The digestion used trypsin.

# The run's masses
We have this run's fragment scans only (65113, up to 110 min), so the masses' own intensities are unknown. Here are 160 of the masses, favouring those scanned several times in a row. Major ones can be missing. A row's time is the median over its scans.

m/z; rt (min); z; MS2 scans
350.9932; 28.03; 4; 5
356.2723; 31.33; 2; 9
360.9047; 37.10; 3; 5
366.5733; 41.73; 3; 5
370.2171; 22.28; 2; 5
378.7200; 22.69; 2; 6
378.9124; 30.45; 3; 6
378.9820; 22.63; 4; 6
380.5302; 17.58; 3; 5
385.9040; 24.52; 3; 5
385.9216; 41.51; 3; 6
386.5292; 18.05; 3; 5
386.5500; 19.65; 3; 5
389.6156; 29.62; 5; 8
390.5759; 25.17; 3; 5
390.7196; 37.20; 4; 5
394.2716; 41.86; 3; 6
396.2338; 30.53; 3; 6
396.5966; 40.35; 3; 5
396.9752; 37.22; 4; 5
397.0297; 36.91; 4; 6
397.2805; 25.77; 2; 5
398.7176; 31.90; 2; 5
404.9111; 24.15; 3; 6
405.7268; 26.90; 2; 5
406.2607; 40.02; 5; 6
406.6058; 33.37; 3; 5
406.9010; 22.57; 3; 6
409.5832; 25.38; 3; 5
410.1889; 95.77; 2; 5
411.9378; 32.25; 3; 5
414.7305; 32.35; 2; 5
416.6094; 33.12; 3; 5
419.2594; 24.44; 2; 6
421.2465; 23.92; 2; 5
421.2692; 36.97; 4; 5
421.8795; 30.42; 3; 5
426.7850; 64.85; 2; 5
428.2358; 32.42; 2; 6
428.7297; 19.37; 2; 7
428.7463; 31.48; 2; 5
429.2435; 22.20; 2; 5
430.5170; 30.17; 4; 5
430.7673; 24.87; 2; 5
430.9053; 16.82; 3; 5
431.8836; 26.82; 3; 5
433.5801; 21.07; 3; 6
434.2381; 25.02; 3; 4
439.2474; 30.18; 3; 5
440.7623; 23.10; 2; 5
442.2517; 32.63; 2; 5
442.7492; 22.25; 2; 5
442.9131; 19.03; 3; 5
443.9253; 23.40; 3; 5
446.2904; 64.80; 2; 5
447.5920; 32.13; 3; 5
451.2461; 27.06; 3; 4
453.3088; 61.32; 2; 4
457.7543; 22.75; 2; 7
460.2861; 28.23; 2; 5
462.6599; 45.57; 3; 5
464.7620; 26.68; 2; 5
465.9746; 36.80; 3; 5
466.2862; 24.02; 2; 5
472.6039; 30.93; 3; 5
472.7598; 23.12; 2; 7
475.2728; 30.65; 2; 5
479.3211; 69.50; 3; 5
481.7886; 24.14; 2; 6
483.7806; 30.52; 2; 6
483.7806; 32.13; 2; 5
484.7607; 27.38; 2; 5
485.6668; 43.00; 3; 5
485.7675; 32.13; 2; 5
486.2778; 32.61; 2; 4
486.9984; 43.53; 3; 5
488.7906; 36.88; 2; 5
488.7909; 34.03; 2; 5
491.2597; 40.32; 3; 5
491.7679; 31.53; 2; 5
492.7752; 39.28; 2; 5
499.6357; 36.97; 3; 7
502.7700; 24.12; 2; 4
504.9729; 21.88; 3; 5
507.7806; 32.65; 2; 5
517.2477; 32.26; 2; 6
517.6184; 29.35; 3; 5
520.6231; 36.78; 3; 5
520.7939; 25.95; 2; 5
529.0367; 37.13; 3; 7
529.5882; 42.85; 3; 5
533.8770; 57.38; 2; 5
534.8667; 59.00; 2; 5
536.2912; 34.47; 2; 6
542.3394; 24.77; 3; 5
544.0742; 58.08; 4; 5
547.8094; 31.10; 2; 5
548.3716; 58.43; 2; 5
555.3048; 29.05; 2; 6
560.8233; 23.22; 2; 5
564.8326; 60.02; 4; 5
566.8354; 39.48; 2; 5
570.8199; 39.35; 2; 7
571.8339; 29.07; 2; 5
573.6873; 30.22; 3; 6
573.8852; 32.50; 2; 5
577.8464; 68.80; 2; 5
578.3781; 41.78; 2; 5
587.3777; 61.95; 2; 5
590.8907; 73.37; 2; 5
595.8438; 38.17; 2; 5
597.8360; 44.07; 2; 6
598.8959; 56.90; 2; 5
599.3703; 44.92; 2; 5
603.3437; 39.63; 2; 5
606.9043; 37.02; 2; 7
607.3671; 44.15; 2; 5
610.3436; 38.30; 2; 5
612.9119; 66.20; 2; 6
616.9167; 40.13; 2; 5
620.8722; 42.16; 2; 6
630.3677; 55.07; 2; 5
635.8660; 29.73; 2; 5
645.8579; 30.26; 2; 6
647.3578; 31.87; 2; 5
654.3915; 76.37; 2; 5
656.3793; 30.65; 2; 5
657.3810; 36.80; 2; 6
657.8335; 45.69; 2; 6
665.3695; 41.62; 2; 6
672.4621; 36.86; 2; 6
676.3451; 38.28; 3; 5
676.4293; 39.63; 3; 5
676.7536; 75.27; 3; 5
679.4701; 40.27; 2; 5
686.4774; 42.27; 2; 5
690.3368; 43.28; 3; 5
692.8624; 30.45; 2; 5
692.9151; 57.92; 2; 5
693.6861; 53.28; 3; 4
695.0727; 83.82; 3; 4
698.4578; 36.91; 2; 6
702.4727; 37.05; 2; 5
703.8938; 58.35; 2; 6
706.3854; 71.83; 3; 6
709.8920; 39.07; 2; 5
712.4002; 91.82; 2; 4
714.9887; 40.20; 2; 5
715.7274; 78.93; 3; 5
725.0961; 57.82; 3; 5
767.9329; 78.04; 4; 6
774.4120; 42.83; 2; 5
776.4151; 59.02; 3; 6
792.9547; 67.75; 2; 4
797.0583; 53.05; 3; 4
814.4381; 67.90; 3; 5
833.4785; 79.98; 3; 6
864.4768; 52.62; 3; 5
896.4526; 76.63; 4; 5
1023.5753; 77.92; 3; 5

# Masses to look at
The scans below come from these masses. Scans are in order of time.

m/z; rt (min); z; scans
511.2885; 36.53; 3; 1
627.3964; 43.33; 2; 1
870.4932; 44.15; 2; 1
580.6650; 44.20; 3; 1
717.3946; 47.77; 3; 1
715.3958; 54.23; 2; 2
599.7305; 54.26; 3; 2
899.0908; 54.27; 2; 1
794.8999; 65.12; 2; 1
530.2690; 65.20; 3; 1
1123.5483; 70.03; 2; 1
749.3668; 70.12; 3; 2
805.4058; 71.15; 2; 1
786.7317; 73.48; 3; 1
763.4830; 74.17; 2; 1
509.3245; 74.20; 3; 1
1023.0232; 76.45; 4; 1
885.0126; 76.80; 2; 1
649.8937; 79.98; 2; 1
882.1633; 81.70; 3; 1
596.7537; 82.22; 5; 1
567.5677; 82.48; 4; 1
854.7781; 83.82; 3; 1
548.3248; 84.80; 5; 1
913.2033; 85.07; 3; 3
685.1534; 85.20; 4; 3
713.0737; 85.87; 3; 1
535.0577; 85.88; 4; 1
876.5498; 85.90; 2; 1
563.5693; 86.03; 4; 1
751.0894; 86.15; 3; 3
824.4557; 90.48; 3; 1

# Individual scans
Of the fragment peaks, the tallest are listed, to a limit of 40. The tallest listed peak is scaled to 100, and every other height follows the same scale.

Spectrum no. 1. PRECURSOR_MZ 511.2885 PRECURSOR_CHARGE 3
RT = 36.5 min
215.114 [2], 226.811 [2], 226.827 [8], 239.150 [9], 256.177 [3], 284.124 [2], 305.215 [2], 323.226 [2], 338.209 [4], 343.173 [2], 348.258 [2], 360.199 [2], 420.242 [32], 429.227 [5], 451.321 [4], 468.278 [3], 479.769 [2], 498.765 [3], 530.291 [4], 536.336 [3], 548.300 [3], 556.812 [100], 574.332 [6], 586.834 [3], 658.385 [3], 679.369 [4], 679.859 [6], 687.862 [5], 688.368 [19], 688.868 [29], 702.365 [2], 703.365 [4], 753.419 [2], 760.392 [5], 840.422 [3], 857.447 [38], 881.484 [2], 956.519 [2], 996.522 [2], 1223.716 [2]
Identified fragments: y3 +QGR 360.199; y5 +TL 574.332; y6 +E 703.365; y7 +G 760.392; y8 +P 857.447; y8^2 429.227; y10^2 +VR 556.812; b1 +[TMTpro]-D 420.242; b3^2 +VR 338.209; b6^2 +PGE 479.769; b7^2 +T 530.291; b8^2 +L 586.834; b10^2 +QG 679.369; y2-NH3 215.114; y3-NH3 343.173; y8-NH3 840.422; y9-NH3 996.522; y9-NH3^2 498.765; y10-NH3^2 548.300; b3-NH3 658.385; int. VR 256.177; int. PGE 284.124; intact tag 305.215
Putative peptide: [TMTpro]-DVRPGETLQGR
Confidence in the match: medium
Could also be: [TMTpro]-DVRPGETIQGR (very low)
These differ only by I and L, which have the same mass.

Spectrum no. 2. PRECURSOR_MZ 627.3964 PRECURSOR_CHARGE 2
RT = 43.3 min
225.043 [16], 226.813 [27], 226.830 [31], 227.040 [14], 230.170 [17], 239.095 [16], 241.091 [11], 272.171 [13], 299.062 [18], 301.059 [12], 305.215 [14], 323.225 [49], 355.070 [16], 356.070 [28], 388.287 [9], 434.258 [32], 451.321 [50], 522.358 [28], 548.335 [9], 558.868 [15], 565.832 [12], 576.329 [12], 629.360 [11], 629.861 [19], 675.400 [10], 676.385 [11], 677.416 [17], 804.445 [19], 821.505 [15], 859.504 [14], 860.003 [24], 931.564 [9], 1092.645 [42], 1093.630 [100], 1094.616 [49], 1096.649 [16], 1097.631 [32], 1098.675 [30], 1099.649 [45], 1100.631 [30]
Identified fragments: none
Putative peptide: no peptide assigned

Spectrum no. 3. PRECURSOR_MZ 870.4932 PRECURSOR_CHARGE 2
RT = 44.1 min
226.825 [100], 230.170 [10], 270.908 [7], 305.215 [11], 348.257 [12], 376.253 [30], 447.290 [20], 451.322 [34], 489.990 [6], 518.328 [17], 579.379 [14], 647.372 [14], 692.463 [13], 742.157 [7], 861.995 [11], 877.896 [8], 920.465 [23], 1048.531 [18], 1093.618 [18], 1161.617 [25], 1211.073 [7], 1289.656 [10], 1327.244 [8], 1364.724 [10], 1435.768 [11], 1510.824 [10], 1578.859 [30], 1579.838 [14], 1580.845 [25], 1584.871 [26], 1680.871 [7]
Identified fragments: y1 +K[TMTpro] 451.322; y2 +Q 579.379; y3 +L 692.463; y7 1093.618; y10 +AAE 1364.724; b1 +[TMTpro]-A 376.253; b2 +A 447.290; b3 +A 518.328; b4 +E 647.372; b7 +SGE 920.465; b8 +Q 1048.531; b9 +L 1161.617; b10 +Q 1289.656; a1 348.257; intact tag 305.215
Putative peptide: [TMTpro]-AAAESGEQLQK[TMTpro]
Confidence in the match: high
Could also be: none found

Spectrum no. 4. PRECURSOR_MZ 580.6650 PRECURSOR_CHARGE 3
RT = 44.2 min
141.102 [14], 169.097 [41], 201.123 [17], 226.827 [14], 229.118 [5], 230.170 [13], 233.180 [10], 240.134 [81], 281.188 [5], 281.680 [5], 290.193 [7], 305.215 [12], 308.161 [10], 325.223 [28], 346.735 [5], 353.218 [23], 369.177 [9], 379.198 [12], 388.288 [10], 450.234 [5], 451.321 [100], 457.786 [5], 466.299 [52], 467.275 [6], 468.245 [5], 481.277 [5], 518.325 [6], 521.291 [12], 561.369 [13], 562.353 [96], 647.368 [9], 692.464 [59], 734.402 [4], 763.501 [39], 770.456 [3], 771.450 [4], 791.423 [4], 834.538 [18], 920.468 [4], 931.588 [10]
The same neutral mass as scan 3, at another charge and at about the same time. The peaks in common include that scan's b3, b4, b7, y1 and y3.
Identified fragments: y1 +K[TMTpro] 451.321; y2^2 +Q 290.193; y3 +L 692.464; y3^2 346.735; b3 +[TMTpro]-AAA 518.325; b4 +E 647.368; b5 +S 734.402; b6 +G 791.423; b7 +E 920.468; y2-H2O 561.369; y2-NH3 562.353; y2-NH3^2 281.680; intact tag 305.215
Putative peptide: [TMTpro]-AAAESGEQLQK[TMTpro]
Confidence in the match: high
Could also be: none found

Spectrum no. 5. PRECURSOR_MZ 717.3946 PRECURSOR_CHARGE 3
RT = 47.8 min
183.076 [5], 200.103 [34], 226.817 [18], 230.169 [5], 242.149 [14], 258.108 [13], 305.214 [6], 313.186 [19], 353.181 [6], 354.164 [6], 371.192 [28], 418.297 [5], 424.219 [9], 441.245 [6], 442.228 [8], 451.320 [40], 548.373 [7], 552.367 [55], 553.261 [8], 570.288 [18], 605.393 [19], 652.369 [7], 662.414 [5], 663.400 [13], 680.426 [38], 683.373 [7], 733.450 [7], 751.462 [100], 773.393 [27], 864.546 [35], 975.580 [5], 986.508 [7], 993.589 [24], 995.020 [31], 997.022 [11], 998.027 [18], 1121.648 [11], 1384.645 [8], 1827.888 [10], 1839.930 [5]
Identified fragments: y1 +K[TMTpro] 451.320; y2 +P 548.373; y3 +G 605.393; y9^2 652.369; b1 +[TMTpro]-L 418.297; b11^2 773.393; intact tag 305.214
Putative peptide: [TMTpro]-LEQGDREGLQDGPK[TMTpro]
Confidence in the match: fairly high
Could also be: none found

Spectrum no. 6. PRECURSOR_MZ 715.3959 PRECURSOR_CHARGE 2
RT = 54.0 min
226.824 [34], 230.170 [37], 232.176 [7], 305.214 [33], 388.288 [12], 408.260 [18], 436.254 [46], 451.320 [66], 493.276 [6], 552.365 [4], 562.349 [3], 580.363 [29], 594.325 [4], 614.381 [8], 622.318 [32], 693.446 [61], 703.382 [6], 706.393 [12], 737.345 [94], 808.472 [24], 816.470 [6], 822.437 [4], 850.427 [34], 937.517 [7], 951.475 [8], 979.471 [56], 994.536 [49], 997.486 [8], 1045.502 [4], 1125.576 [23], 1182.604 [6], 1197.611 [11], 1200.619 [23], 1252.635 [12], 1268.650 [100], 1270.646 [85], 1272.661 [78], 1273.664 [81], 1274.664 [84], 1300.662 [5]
Identified fragments: y1 +K[TMTpro] 451.320; y2 +E 580.363; y3 +L 693.446; y4 +D 808.472; y5 +E 937.517; y6 +G 994.536; b1 +[TMTpro]-M 436.254; b2 +G 493.276; b3 +E 622.318; b4 +D 737.345; b5 +L 850.427; b6 +E 979.471; y2-H2O 562.349; a1 408.260; a3 594.325; a5 822.437; a6 951.475; precursor-H2O^2 706.393; intact tag 305.214
Putative peptide: [TMTpro]-MGEDLEK[TMTpro]
Confidence in the match: high
Could also be: none found

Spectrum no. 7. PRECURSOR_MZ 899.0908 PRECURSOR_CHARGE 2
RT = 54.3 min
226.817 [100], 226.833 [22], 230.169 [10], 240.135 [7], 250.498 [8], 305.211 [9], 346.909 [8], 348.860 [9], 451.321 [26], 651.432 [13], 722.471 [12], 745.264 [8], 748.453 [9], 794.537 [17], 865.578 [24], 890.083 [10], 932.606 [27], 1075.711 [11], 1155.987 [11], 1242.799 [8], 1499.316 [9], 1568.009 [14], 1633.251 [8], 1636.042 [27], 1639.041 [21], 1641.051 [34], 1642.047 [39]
Identified fragments: y1 +K[TMTpro] 451.321; y3 +TV 651.432; y4 +A 722.471; y6 +PL 932.606; b2 +[TMTpro]-GK[TMTpro] 794.537; b3 +A 865.578; b5 +PL 1075.711; precursor-H2O^2 890.083
Putative peptide: [TMTpro]-GK[TMTpro]APLATVK[TMTpro]
Confidence in the match: high
Could also be: none found

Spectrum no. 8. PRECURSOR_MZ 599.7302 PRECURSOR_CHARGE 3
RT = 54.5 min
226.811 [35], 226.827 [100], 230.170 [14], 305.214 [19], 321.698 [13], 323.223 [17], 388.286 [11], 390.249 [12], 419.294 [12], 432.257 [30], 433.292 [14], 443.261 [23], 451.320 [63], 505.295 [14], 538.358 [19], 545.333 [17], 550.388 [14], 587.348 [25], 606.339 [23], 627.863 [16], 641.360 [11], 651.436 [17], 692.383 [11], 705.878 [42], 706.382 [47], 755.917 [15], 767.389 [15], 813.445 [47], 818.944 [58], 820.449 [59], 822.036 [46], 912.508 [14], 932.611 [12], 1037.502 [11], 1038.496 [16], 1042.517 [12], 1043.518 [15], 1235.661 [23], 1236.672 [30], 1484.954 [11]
Same neutral mass as scan 7, at another charge and at about the same time. Shared peaks include that scan's y1, y3 and y6.
Identified fragments: y1 +K[TMTpro] 451.320; y2 +V 550.388; y3 +T 651.436; y6 +PLA 932.611; b3^2 +[TMTpro]-GK[TMTpro]A 433.292; b5^2 +PL 538.358; intact tag 305.214
Putative peptide: [TMTpro]-GK[TMTpro]APLATVK[TMTpro]
Confidence in the match: fairly high
Could also be: none found
Likely also present: [TMTpro]-TRPPEVPEAEVLR (3+), giving y5 587.348; y7 813.445; y8 912.508; y11 1235.661

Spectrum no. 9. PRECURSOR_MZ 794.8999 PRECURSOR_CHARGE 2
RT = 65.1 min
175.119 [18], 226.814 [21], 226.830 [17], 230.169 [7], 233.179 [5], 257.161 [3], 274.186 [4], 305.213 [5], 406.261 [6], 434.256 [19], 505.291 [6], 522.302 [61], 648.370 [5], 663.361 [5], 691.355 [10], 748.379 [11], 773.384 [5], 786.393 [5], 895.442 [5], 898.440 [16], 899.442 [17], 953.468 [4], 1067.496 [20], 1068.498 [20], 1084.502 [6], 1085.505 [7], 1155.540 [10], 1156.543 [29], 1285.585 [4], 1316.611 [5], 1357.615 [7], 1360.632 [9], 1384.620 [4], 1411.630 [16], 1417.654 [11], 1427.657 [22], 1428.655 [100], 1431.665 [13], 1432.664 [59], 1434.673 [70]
Identified fragments: y1 +R 175.119; y2 +V 274.186; y4 +FT 522.302; y8 898.440; y10 +GE 1084.502; y11 +A 1155.540; b1 +[TMTpro]-E 434.256; b2 +A 505.291; b4 +GE 691.355; b5 +G 748.379; b6 +F 895.442; b8 +GD 1067.496; y2-NH3 257.161; a1 406.261; a4 663.361; intact tag 305.213; y8+i 899.442; b8+i 1068.498; y10+i 1085.505
Putative peptide: [TMTpro]-EAGEGFGDFTVR
Confidence in the match: high
Could also be: none found

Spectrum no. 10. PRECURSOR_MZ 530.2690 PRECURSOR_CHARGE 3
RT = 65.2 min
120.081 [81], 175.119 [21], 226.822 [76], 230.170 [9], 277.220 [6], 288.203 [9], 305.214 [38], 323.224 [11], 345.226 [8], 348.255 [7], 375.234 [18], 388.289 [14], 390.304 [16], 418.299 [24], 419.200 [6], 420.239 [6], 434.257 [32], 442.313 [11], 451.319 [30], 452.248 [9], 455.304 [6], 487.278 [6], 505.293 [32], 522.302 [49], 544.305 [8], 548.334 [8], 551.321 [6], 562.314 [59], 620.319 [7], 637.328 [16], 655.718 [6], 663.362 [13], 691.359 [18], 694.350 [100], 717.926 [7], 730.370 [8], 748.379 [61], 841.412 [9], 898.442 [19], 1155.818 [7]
The same neutral mass as scan 9, in a different charge state and at about the same time. Shared peaks include that scan's b1, b2, b4, b5, y1, y4 and y8.
Identified fragments: y1 +R 175.119; y3 +TV 375.234; y4 +F 522.302; y5 +D 637.328; y6 +G 694.350; y7 +F 841.412; y8 +G 898.442; b1 +[TMTpro]-E 434.257; b2 +A 505.293; b3 +G 562.314; b4 +E 691.359; b5 +G 748.379; b2-H2O 487.278; b3-H2O 544.305; b5-H2O 730.370; a4 663.362; F immonium 120.081; intact tag 305.214
Putative peptide: [TMTpro]-EAGEGFGDFTVR
Confidence in the match: high
Could also be: none found

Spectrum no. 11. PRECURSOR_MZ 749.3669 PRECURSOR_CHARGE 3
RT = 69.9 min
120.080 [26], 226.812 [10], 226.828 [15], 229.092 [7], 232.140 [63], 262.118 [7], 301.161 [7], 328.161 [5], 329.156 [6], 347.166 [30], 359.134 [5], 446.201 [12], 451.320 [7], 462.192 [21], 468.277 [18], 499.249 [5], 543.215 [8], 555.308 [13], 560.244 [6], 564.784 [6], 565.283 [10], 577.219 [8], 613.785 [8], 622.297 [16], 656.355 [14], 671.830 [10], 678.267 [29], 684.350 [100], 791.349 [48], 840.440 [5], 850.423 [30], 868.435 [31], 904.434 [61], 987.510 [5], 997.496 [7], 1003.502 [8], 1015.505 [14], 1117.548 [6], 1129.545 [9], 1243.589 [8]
Identified fragments: y2 +GR 232.140; y3 +N[Deamidated] 347.166; y4 +D 462.192; y5 +D 577.219; y6 +T 678.267; y7 +I 791.349; y8 +I 904.434; y9 +V 1003.502; y10 +N 1117.548; b1 +[TMTpro]-Y 468.277; b2 +S 555.308; b3 +E 684.350; b5 +PS 868.435; b6 +F 1015.505; b7 +N 1129.545; b8 +N 1243.589; y3-H2O 329.156; b5-H2O 850.423; b6-H2O 997.496; a3 656.355; a5 840.440; a6 987.510; int. NN 229.092; int. FN 262.118; int. NNV 328.161; int. PSFN 446.201; int. PSFNN 560.244; F immonium 120.080
Putative peptide: [TMTpro]-YSEPSFNNVIITDDN[Deamidated]GR
Confidence in the match: high
Could also be: none found

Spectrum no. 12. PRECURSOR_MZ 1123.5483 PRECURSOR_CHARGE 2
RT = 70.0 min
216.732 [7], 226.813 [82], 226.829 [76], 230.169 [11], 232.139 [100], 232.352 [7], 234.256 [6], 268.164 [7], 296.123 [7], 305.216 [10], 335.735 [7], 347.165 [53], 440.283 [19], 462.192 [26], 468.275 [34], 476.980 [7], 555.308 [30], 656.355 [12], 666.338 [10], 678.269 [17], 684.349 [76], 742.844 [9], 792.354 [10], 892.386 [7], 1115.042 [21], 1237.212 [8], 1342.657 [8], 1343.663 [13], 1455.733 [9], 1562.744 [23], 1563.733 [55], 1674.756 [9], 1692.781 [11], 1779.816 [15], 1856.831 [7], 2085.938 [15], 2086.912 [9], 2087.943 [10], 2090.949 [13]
The same neutral mass as scan 11, at another charge and at about the same time. The peaks in common include scan 11's b1, b2, b3, y2, y3, y4 and y6.
Identified fragments: y2 +GR 232.139; y3 +N[Deamidated] 347.165; y4 +D 462.192; y6 +TD 678.269; y14 1562.744; b1 +[TMTpro]-Y 468.275; b2 +S 555.308; b3 +E 684.349; b9 1342.657; b10 +I 1455.733; y15-NH3 1674.756; b3-H2O 666.338; a1 440.283; a3 656.355; intact tag 305.216
Putative peptide: [TMTpro]-YSEPSFNNVIITDDN[Deamidated]GR
Confidence in the match: high
Could also be: none found

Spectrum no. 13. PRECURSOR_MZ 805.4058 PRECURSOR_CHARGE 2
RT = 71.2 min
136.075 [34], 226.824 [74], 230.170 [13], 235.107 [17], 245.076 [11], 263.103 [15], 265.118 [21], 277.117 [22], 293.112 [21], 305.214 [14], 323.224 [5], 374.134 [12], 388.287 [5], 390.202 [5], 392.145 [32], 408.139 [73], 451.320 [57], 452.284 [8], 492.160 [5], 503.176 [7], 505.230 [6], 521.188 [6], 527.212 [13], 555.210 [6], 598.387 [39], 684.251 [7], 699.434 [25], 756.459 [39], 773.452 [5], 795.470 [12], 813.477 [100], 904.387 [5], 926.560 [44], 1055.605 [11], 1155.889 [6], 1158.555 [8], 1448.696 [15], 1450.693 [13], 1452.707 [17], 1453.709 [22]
Identified fragments: y1 +K[TMTpro] 451.320; y2 +F 598.387; y3 +T 699.434; y4 +G 756.459; y5 +G 813.477; y6 +L 926.560; y7 +E 1055.605; b2 +YE 293.112; b3 +D 408.139; b4 +F 555.210; b5 +E 684.251; y5-H2O 795.470; a2 265.118; a4 527.212; int. DF-CO 235.107; int. ED 245.076; int. DF 263.103; int. FE 277.117; int. EDF-H2O 374.134; int. FEL 390.202; int. EDF 392.145; int. DFEL 505.230; int. EDFE 521.188; Y immonium 136.075; intact tag 305.214
Putative peptide: YEDFELGGTFK[TMTpro]
Confidence in the match: high
Could also be: none found

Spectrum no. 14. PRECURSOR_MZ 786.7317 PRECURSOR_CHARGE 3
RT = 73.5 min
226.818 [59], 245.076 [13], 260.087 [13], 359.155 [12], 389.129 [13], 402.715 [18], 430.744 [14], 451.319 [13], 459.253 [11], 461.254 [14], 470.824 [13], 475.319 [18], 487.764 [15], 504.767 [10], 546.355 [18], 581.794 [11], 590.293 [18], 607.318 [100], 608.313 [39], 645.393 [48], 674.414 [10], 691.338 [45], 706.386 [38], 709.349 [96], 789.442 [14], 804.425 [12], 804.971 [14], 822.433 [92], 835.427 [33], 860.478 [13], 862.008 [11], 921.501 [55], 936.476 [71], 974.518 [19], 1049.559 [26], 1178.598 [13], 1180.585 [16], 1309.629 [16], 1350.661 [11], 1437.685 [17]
Identified fragments: y5 607.318; y6 +V 706.386; y7 +E 835.427; y8 +T 936.476; y9 +I 1049.559; y10 +E 1178.598; y12 +GD 1350.661; y13 +S 1437.685; b4 709.349; b5 +I 822.433; b6 +V 921.501; b9 +SGD 1180.585; b10 +E 1309.629; b2-H2O 459.253; b3-H2O 590.293; b4-H2O 691.338; b5-H2O 804.425; int. DE 245.076; int. SGD 260.087; int. VSGD 359.155; int. SGDE 389.129
Putative peptide: [TMTpro]-DGMTIVSGDEITEVPTYAR
Confidence in the match: high
Could also be: none found
Likely also present: [TMTpro]-GIAQDAGGM[Oxidation]GLMIAFTPHDGK[TMTpro]K[TMTpro] (4+), giving y1 451.319; b2 475.319; b3 546.355; b4 674.414; b5 789.442; b6 860.478; b8 974.518

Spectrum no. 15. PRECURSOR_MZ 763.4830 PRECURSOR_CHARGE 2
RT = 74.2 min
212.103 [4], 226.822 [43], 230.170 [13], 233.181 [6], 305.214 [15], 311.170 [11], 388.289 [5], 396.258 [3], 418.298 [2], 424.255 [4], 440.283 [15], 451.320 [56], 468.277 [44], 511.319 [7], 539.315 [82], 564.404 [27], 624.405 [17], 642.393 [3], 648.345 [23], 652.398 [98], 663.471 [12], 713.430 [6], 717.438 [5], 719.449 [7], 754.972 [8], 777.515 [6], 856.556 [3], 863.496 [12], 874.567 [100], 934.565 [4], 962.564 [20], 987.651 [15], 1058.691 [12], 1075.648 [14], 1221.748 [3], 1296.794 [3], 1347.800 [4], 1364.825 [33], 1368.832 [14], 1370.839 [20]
Identified fragments: y1 +K[TMTpro] 451.320; y2 +I 564.404; y3 +V 663.471; y4 +N 777.515; y5 +P 874.567; y6 +L 987.651; y7 +A 1058.691; b1 +[TMTpro]-Y 468.277; b2 +A 539.315; b3 +L 652.398; b5 +PN 863.496; b6 +V 962.564; b7 +I 1075.648; a1 440.283; a2 511.319; a3 624.405; a6 934.565; precursor-NH3^2 754.972; int. PN 212.103; int. PNV 311.170; int. LPNV 424.255; intact tag 305.214
Putative peptide: [TMTpro]-YALPNVIK[TMTpro]
Confidence in the match: high
Could also be: none found

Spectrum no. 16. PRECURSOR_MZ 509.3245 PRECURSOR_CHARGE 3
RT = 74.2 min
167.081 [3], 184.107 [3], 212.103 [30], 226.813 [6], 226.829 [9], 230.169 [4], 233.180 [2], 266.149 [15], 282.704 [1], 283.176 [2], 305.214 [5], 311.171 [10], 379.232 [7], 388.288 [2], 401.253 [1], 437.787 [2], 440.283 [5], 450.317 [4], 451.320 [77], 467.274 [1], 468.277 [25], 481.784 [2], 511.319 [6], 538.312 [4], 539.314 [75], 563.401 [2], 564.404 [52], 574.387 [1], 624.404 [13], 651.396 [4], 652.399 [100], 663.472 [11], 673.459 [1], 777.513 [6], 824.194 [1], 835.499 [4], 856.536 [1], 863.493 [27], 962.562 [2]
Same neutral mass as scan 15, at another charge and at about the same time. Recurring here: that scan's b2, b3, b5, b6, y1, y2, y3 and y4.
Identified fragments: y1 +K[TMTpro] 451.320; y2 +I 564.404; y2^2 282.704; y3 +V 663.472; y4 +N 777.513; y5^2 +P 437.787; b1 +[TMTpro]-Y 468.277; b2 +A 539.314; b3 +L 652.399; b5 +PN 863.493; b6 +V 962.562; a1 440.283; a2 511.319; a3 624.404; a5 835.499; int. PN-CO 184.107; int. PN 212.103; int. PNV 311.171; intact tag 305.214
Putative peptide: [TMTpro]-YALPNVIK[TMTpro]
Confidence in the match: high
Could also be: none found

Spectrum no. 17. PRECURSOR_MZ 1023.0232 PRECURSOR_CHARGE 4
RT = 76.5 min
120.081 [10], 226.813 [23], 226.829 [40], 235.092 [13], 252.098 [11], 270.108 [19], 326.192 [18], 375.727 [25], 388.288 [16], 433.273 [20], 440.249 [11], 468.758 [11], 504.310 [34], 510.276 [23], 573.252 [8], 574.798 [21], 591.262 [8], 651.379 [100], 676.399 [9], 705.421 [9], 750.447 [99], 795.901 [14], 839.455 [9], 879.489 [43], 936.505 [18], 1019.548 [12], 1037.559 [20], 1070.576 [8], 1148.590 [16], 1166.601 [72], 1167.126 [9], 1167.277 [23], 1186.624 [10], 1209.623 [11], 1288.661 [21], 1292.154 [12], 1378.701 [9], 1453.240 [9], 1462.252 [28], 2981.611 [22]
Identified fragments: y2 +SE 235.092; y5 +QDL 591.262; y7 +YK[TMTpro] 1186.624; y17^2 1292.154; y21^2 1462.252; b1 +[TMTpro]-Q 433.273; b2 +A 504.310; b3 +F 651.379; b4 +V 750.447; b5 +E 879.489; b6 +G 936.505; b7 +T 1037.559; b8 +E 1166.601; b15^2 1070.576; b21^2 1378.701; b25^3 1209.623; y5-H2O 573.252; y21-H2O^2 1453.240; b7-H2O 1019.548; b8-H2O 1148.590; int. K[TMTpro]QD 676.399; int. ASNK[TMTpro] 705.421; int. YK[TMTpro]QD 839.455; F immonium 120.081
Putative peptide: [TMTpro]-QAFVEGTEPTAASNK[TMTpro]AEEATDFYK[TMTpro]QDLSE
Confidence in the match: high
Could also be: none found

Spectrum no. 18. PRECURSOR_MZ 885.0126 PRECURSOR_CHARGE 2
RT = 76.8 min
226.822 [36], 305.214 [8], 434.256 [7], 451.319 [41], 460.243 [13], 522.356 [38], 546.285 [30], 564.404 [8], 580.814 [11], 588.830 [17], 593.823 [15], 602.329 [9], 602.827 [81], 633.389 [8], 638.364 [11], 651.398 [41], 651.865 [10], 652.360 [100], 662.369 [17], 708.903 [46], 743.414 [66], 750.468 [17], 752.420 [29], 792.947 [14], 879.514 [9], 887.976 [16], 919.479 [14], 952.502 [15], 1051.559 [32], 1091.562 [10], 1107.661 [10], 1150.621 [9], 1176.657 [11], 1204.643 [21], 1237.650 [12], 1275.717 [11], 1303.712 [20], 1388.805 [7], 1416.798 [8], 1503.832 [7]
Identified fragments: y1 +K[TMTpro] 451.319; y2 +L 564.404; y7 1107.661; b1 +[TMTpro]-E 434.256; b3 +LN[Deamidated] 662.369; intact tag 305.214
Putative peptide: [TMTpro]-ELN[Deamidated]SIVEDLK[TMTpro]
Confidence in the match: low
Could also be: none found

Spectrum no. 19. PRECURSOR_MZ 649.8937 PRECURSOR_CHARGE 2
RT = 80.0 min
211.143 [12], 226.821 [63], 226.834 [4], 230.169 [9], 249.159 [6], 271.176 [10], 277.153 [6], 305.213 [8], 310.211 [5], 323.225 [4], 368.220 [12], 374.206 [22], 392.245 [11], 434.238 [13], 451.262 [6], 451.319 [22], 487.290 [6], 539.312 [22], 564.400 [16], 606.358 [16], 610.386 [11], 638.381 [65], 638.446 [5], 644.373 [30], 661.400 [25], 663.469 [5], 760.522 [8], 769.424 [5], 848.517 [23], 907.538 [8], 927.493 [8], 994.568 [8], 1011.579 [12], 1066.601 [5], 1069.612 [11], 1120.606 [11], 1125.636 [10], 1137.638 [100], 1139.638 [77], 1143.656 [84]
Identified fragments: y3 +YIR 451.262; y5 +PL 661.400; y7 +FV 907.538; b1 +[TMTpro]-S 392.245; b2 +F 539.312; b3 +V 638.381; b5 +PL 848.517; b6 +Y 1011.579; y2-NH3 271.176; y3-NH3 434.238; y5-NH3 644.373; a3 610.386; int. VPL 310.211; int. PLY 374.206; int. PLYI 487.290; intact tag 305.213
Putative peptide: [TMTpro]-SFVPLYIR
Confidence in the match: high
Could also be: none found

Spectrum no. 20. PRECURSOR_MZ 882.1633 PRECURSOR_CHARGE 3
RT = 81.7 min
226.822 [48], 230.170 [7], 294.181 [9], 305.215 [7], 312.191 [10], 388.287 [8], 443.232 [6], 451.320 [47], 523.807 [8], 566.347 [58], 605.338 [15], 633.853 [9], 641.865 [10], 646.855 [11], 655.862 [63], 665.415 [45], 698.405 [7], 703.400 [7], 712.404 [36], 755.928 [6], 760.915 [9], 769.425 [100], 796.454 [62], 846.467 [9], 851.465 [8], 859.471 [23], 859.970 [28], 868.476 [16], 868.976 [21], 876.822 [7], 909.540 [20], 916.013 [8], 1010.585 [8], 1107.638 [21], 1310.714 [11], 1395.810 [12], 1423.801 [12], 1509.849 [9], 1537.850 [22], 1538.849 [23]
Identified fragments: y1 +K[TMTpro] 451.320; y2 +D 566.347; y3 +V 665.415; y4 +M 796.454; y5 +I 909.540; y6 +T 1010.585; y7 +P 1107.638; b6^2 523.807; b7^2 +Y 605.338; b8 +T 1310.714; b8^2 655.862; b9 +L 1423.801; b9^2 712.404; b10 +N 1537.850; b10^2 769.425; b12^2 +PT 868.476; b8-H2O^2 646.855; b9-H2O^2 703.400; b10-NH3^2 760.915; b12-H2O^2 859.471; b12-NH3^2 859.970; b13-H2O^2 916.013; a9 1395.810; a10 1509.849; int. PTI-H2O 294.181; int. PTI 312.191; int. PTIM 443.232; intact tag 305.215; b12^2+i 868.976; b10+i 1538.849
Putative peptide: [TMTpro]-LRPNNFYTLNPTIMVDK[TMTpro]
Confidence in the match: high
Could also be: none found

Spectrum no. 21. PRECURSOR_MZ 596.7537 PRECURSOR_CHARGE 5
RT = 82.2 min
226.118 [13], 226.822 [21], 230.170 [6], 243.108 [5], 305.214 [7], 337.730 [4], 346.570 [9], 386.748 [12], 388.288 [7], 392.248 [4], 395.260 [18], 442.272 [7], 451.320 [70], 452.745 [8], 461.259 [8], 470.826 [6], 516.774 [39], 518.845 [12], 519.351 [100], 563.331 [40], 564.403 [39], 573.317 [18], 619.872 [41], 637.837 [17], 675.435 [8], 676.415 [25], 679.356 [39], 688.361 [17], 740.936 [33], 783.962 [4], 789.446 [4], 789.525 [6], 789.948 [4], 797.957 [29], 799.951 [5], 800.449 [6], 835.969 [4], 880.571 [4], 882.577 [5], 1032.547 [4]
Identified fragments: y1 +K[TMTpro] 451.320; y3^2 +GK[TMTpro] 470.826; y4^2 +P 519.351; y4^3 346.570; b1 +[TMTpro]-H 442.272; b5^2 452.745; b6 +Q 1032.547; b6^2 516.774; b7^2 +I 573.317; b8^2 +E 637.837; b9^2 +T 688.361; b9-H2O^2 679.356; int. NQ 243.108; intact tag 305.214
Putative peptide: [TMTpro]-HIYADQIETLLNQVPGK[TMTpro]K[TMTpro]
Confidence in the match: high
Could also be: none found

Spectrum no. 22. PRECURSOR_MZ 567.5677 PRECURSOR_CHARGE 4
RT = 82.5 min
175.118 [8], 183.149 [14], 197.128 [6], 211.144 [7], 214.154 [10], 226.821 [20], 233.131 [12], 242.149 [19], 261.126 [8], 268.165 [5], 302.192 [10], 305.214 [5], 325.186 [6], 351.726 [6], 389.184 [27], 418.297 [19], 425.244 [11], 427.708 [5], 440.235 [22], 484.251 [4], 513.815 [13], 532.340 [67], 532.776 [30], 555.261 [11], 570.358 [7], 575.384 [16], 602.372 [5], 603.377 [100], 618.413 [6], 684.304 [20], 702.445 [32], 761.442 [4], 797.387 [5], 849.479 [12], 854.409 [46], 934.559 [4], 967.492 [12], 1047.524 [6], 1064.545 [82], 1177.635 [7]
Identified fragments: y1 +R 175.118; y3 +QH 440.235; y4 +D 555.261; y5 +E 684.304; y6 +L 797.387; y7 +G 854.409; y7^2 427.708; y8 +I 967.492; y8^2 484.251; y9 +P 1064.545; y9^2 532.776; y10 +I 1177.635; b1 +[TMTpro]-L 418.297; b2 +N 532.340; b3 +A 603.377; b4 +V 702.445; b5 +M[Oxidation] 849.479; y9-NH3 1047.524; a3 575.384; int. IP-CO 183.149; int. IP 211.144; int. IQ-CO 214.154; int. M[Oxidation]I-CO 233.131; int. IQ 242.149; int. M[Oxidation]I 261.126; int. PIG 268.165; int. M[Oxidation]IQ 389.184; intact tag 305.214
Putative peptide: [TMTpro]-LNAVM[Oxidation]IQIPIGLEDQHR
Confidence in the match: high
Could also be: none found

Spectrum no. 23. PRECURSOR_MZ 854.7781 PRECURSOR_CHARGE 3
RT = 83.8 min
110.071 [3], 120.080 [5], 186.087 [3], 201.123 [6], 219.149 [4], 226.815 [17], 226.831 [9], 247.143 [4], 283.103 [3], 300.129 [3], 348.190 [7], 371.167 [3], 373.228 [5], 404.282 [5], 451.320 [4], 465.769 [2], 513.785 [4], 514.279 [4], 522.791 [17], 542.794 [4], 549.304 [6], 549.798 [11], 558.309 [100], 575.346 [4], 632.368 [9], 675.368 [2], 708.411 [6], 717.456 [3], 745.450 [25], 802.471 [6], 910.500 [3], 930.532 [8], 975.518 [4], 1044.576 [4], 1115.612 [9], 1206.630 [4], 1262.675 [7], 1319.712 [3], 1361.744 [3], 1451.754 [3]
Identified fragments: y11 1206.630; y12 +L 1319.712; b5 675.368; b8 +VNS 975.518; H immonium 110.071; F immonium 120.080
Putative peptide: [TMTpro]-AGGANVNSHMLTNALSMGIFPR
Confidence in the match: low
Could also be: none found

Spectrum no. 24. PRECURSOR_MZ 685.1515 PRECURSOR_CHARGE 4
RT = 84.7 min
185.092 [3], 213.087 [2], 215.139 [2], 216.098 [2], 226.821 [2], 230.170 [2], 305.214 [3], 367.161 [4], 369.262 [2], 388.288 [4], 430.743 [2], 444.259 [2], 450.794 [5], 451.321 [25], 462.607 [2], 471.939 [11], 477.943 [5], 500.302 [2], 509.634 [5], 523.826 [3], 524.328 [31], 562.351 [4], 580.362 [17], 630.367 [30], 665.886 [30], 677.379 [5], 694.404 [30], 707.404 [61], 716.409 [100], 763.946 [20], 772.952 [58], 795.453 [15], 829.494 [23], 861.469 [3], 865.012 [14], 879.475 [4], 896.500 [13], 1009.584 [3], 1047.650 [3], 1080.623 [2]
Identified fragments: y1 +K[TMTpro] 451.321; y2 +E 580.362; y3 +N 694.404; y4 +T 795.453; y5 +T 896.500; y6 +L 1009.584; y7 +A 1080.623; b1^2 +[TMTpro]-K[TMTpro] 369.262; b2^2 +Y 450.794; b3 +F 1047.650; b3^2 524.328; b5^2 +PD 630.367; b6^2 +A 665.886; b7^2 +T 716.409; b8^2 +I 772.952; b9^2 +L 829.494; b10^2 +A 865.012; y2-H2O 562.351; y3-NH3 677.379; y5-NH3 879.475; b7-H2O^2 707.404; b8-H2O^2 763.946; int. PD-CO 185.092; int. PD 213.087; int. TI 215.139; int. TN 216.098; intact tag 305.214
Putative peptide: [TMTpro]-K[TMTpro]YFPDATILALTTNEK[TMTpro]
Confidence in the match: high
Could also be: none found

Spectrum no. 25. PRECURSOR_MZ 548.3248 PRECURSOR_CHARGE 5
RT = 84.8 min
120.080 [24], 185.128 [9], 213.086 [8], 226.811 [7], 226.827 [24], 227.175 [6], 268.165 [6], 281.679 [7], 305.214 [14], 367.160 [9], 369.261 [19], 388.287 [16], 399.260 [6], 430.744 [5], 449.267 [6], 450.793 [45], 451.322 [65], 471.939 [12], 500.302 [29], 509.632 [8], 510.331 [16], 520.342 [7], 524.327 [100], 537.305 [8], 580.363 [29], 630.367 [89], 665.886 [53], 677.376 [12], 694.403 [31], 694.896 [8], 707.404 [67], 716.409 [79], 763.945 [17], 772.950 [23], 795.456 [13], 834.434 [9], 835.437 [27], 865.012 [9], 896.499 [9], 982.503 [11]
The same neutral mass as scan 24, at another charge and at about the same time. Shared peaks include that scan's b7^2, b8^2, b10^2, y1, y2, y3, y4 and y5.
Identified fragments: y1 +K[TMTpro] 451.322; y2 +E 580.363; y3 +N 694.403; y4 +T 795.456; y5 +T 896.499; b1^2 +[TMTpro]-K[TMTpro] 369.261; b2^2 +Y 450.793; b3^2 +F 524.327; b5^2 +PD 630.367; b6^2 +A 665.886; b7^2 +T 716.409; b8^2 +I 772.950; b10^2 +LA 865.012; y2-H2O^2 281.679; y3-NH3 677.376; b7-H2O^2 707.404; b8-H2O^2 763.945; int. LA 185.128; int. PD 213.086; int. IL 227.175; int. ATIL 399.260; F immonium 120.080; intact tag 305.214
Putative peptide: [TMTpro]-K[TMTpro]YFPDATILALTTNEK[TMTpro]
Confidence in the match: high
Could also be: none found

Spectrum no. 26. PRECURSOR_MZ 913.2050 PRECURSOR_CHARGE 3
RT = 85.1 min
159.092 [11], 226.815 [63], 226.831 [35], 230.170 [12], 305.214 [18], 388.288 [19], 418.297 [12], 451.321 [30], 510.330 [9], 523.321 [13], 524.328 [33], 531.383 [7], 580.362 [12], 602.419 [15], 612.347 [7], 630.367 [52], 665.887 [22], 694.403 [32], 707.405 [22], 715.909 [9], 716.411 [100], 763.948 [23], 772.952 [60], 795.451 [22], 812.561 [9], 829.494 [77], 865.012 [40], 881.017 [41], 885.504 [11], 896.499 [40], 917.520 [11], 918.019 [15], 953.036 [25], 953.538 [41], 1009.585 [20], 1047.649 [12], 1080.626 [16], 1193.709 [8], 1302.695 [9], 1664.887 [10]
The same neutral mass as scan 25, in a different charge state and at about the same time. Shared peaks include scan 25's b7^2, b8^2, b10^2, y1, y2, y3, y4 and y5.
Identified fragments: y1 +K[TMTpro] 451.321; y2 +E 580.362; y3 +N 694.403; y4 +T 795.451; y5 +T 896.499; y6 +L 1009.585; y7 +A 1080.626; y8 +L 1193.709; b3 +[TMTpro]-K[TMTpro]YF 1047.649; b3^2 524.328; b5^2 +PD 630.367; b6^2 +A 665.887; b7^2 +T 716.411; b8^2 +I 772.952; b9^2 +L 829.494; b10^2 +A 865.012; b7-H2O^2 707.405; b8-H2O^2 763.948; intact tag 305.214
Putative peptide: [TMTpro]-K[TMTpro]YFPDATILALTTNEK[TMTpro]
Confidence in the match: high
Could also be: none found

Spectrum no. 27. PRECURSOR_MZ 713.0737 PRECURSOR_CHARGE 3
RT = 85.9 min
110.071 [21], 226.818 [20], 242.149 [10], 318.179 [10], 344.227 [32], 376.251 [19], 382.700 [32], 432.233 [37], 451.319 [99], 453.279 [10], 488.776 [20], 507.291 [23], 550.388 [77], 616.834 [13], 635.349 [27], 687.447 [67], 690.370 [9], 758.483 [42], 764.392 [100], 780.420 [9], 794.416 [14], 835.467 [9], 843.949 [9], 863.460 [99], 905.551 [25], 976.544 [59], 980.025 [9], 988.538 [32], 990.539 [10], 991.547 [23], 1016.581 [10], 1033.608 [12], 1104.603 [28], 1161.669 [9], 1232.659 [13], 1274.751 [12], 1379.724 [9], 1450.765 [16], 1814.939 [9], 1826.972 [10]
Identified fragments: y1 +K[TMTpro] 451.319; y2 +V 550.388; y3 +H 687.447; y3^2 344.227; y4 +A 758.483; y5 +F 905.551; y5^2 453.279; y6 +Q 1033.608; y7 +Q 1161.669; y8 +L 1274.751; b1 +[TMTpro]-A 376.251; b2 +M 507.291; b3 +Q 635.349; b4 +E 764.392; b5 +V 863.460; b6 +L 976.544; b7 +Q 1104.603; b8 +Q 1232.659; b9 +F 1379.724; b10 +A 1450.765; b11^2 +H 794.416; b12^2 +V 843.949; y6-NH3 1016.581; a5 835.467; int. LQ 242.149; H immonium 110.071
Putative peptide: [TMTpro]-AMQEVLQQFAHVK[TMTpro]
Confidence in the match: high
Could also be: none found

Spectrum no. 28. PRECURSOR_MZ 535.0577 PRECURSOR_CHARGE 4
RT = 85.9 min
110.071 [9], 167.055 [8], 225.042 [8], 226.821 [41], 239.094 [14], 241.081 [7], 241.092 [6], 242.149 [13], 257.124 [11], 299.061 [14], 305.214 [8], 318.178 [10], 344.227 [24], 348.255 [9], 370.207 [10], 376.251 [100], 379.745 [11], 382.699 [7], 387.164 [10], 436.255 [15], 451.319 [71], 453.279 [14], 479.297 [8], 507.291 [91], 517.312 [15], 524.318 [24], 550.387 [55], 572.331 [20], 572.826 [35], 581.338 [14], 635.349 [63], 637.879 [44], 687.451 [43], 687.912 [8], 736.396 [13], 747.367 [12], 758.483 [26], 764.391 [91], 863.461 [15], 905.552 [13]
Same neutral mass as scan 27, in a different charge state and at about the same time. The peaks in common include scan 27's b5, y1, y2, y3, y3^2, y4, y5 and y5^2.
Identified fragments: y1 +K[TMTpro] 451.319; y2 +V 550.387; y3 +H 687.451; y3^2 344.227; y4 +A 758.483; y4^2 379.745; y5 +F 905.552; y5^2 453.279; y6^2 +Q 517.312; y7^2 +Q 581.338; y8^2 +L 637.879; b1 +[TMTpro]-A 376.251; b2 +M 507.291; b3 +Q 635.349; b4 +E 764.391; b5 +V 863.461; y7-NH3^2 572.826; b4-NH3 747.367; a1 348.255; a2 479.297; a4 736.396; int. LQ 242.149; int. QQ 257.124; int. LQQ 370.207; H immonium 110.071; intact tag 305.214
Putative peptide: [TMTpro]-AMQEVLQQFAHVK[TMTpro]
Confidence in the match: high
Could also be: none found

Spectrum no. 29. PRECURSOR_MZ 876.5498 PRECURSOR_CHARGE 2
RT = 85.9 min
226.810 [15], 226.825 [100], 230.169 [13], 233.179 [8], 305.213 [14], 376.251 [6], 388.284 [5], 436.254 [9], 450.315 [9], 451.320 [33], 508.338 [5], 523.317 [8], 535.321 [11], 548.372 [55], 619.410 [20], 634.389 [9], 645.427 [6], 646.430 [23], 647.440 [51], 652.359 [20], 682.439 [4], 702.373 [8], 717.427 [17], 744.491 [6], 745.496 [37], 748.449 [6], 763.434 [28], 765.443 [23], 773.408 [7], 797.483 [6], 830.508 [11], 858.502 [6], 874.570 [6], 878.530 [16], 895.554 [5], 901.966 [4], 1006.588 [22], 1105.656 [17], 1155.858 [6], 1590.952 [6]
Identified fragments: y1 +K[TMTpro] 451.320; y3 +PV 647.440; y5 +QV 874.570; b1 +[TMTpro]-A 376.251; b2 +F 523.317; b3 +E 652.359; b4 +L 765.443; b5 +I 878.530; b6 +Q 1006.588; b7 +V 1105.656; intact tag 305.213
Putative peptide: [TMTpro]-AFELIQVPVK[TMTpro]
Confidence in the match: high
Could also be: none found

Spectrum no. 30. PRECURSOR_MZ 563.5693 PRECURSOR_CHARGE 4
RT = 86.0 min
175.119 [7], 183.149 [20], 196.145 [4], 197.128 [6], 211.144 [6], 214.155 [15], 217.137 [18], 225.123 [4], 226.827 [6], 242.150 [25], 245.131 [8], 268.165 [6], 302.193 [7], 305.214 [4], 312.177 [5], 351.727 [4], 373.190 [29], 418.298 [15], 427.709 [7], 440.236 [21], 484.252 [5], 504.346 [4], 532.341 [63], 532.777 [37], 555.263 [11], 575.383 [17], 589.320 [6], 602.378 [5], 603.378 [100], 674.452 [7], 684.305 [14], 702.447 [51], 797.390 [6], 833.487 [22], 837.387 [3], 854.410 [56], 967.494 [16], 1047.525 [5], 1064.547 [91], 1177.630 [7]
Against scan 22, the neutral mass is about 15.99 Da lighter. The peaks in common include scan 22's y6, y7, y7^2, y8, y8^2, y9, y9^2 and y10. Shifted by that mass: that scan's b5 to 833.487.
Identified fragments: y1 +R 175.119; y2 +H 312.177; y3 +Q 440.236; y4 +D 555.263; y5 +E 684.305; y6 +L 797.390; y7 +G 854.410; y7^2 427.709; y8 +I 967.494; y8^2 484.252; y9 +P 1064.547; y9^2 532.777; y10 +I 1177.630; y10^2 589.320; b1 +[TMTpro]-L 418.298; b2 +N 532.341; b3 +A 603.378; b4 +V 702.447; b5 +M 833.487; y7-NH3 837.387; y9-NH3 1047.525; a2 504.346; a3 575.383; a4 674.452; int. IP-CO 183.149; int. IP 211.144; int. IQ-CO 214.155; int. MI-CO 217.137; int. IQ 242.150; int. MI 245.131; int. PIG 268.165; int. MIQ 373.190; intact tag 305.214
Putative peptide: [TMTpro]-LNAVMIQIPIGLEDQHR
Confidence in the match: high
Could also be: none found

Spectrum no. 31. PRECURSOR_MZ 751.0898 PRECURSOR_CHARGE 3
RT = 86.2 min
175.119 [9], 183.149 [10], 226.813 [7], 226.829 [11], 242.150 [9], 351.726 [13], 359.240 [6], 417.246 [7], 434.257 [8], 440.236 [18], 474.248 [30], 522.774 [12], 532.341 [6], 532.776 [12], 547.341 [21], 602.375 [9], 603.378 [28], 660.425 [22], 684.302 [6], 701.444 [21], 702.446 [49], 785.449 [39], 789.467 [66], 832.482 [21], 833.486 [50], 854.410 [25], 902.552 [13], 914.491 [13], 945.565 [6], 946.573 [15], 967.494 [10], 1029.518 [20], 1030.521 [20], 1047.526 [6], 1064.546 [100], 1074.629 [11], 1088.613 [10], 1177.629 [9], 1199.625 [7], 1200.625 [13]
The same neutral mass as scan 30, at another charge and at about the same time. The peaks in common include that scan's y1, y3, y5, y7, y8, y9, y9^2 and y10.
Identified fragments: y1 +R 175.119; y3 +QH 440.236; y5 +ED 684.302; y7 +GL 854.410; y8 +I 967.494; y9 +P 1064.546; y9^2 532.776; y10 +I 1177.629; b2 +[TMTpro]-LN 532.341; b3 +A 603.378; b4 +V 702.446; b5 +M 833.486; b6 +I 946.573; b7 +Q 1074.629; y9-NH3 1047.526; int. IQ 242.150
Putative peptide: [TMTpro]-LNAVMIQIPIGLEDQHR
Confidence in the match: high
Could also be: none found

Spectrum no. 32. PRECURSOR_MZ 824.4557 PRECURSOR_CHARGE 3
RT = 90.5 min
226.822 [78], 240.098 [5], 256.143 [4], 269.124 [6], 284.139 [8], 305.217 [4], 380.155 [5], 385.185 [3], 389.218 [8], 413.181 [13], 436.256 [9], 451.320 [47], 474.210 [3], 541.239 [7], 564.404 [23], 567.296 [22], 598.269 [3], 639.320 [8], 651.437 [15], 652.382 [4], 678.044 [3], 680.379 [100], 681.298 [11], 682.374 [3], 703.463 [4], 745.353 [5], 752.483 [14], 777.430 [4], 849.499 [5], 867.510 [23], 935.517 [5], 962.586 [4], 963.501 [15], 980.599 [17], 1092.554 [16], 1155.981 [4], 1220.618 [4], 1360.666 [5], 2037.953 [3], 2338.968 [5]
Identified fragments: y1 +K[TMTpro] 451.320; y2 +I 564.404; y3 +S 651.437; y4 +T 752.483; y5 +D 867.510; y6 +L 980.599; b1 +[TMTpro]-M 436.256; b2 +M 567.296; b3 +L 680.379; b4 +P 777.430; b6 +WE 1092.554; b7 +Q 1220.618; y5-H2O 849.499; y6-H2O 962.586; b9-H2O 1360.666; a3 652.382; int. PW-CO 256.143; int. PW 284.139; int. PWE 413.181; int. PWEQ 541.239; intact tag 305.217
Putative peptide: [TMTpro]-MMLPWEQGTILDTSIK[TMTpro]
Confidence in the match: high
Could also be: none found

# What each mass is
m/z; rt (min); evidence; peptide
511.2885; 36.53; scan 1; [TMTpro]-DVRPGETLQGR (I or L uncertain)
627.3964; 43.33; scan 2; unknown
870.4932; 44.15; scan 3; [TMTpro]-AAAESGEQLQK[TMTpro]
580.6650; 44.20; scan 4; [TMTpro]-AAAESGEQLQK[TMTpro]
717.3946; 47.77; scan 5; [TMTpro]-LEQGDREGLQDGPK[TMTpro]
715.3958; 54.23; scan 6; [TMTpro]-MGEDLEK[TMTpro]
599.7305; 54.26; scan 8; [TMTpro]-GK[TMTpro]APLATVK[TMTpro]
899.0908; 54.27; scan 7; [TMTpro]-GK[TMTpro]APLATVK[TMTpro]
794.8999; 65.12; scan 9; [TMTpro]-EAGEGFGDFTVR
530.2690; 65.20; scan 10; [TMTpro]-EAGEGFGDFTVR
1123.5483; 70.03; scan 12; [TMTpro]-YSEPSFNNVIITDDN[Deamidated]GR
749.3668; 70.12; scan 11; [TMTpro]-YSEPSFNNVIITDDN[Deamidated]GR
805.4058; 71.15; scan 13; YEDFELGGTFK[TMTpro]
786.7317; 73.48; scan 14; [TMTpro]-DGMTIVSGDEITEVPTYAR
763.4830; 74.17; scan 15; [TMTpro]-YALPNVIK[TMTpro]
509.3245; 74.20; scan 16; [TMTpro]-YALPNVIK[TMTpro]
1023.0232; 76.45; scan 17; [TMTpro]-QAFVEGTEPTAASNK[TMTpro]AEEATDFYK[TMTpro]QDLSE
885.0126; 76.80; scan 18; [TMTpro]-ELN[Deamidated]SIVEDLK[TMTpro] (only a guess)
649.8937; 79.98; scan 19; [TMTpro]-SFVPLYIR
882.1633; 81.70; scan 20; [TMTpro]-LRPNNFYTLNPTIMVDK[TMTpro]
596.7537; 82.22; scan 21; [TMTpro]-HIYADQIETLLNQVPGK[TMTpro]K[TMTpro]
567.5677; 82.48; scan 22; [TMTpro]-LNAVM[Oxidation]IQIPIGLEDQHR
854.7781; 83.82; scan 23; [TMTpro]-AGGANVNSHMLTNALSMGIFPR (uncertain)
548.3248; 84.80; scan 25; [TMTpro]-K[TMTpro]YFPDATILALTTNEK[TMTpro]
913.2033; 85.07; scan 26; [TMTpro]-K[TMTpro]YFPDATILALTTNEK[TMTpro]
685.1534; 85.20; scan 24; [TMTpro]-K[TMTpro]YFPDATILALTTNEK[TMTpro]
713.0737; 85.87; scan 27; [TMTpro]-AMQEVLQQFAHVK[TMTpro]
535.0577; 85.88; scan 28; [TMTpro]-AMQEVLQQFAHVK[TMTpro]
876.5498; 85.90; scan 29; [TMTpro]-AFELIQVPVK[TMTpro]
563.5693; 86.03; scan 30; [TMTpro]-LNAVMIQIPIGLEDQHR
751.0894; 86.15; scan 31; [TMTpro]-LNAVMIQIPIGLEDQHR
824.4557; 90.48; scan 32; [TMTpro]-MMLPWEQGTILDTSIK[TMTpro]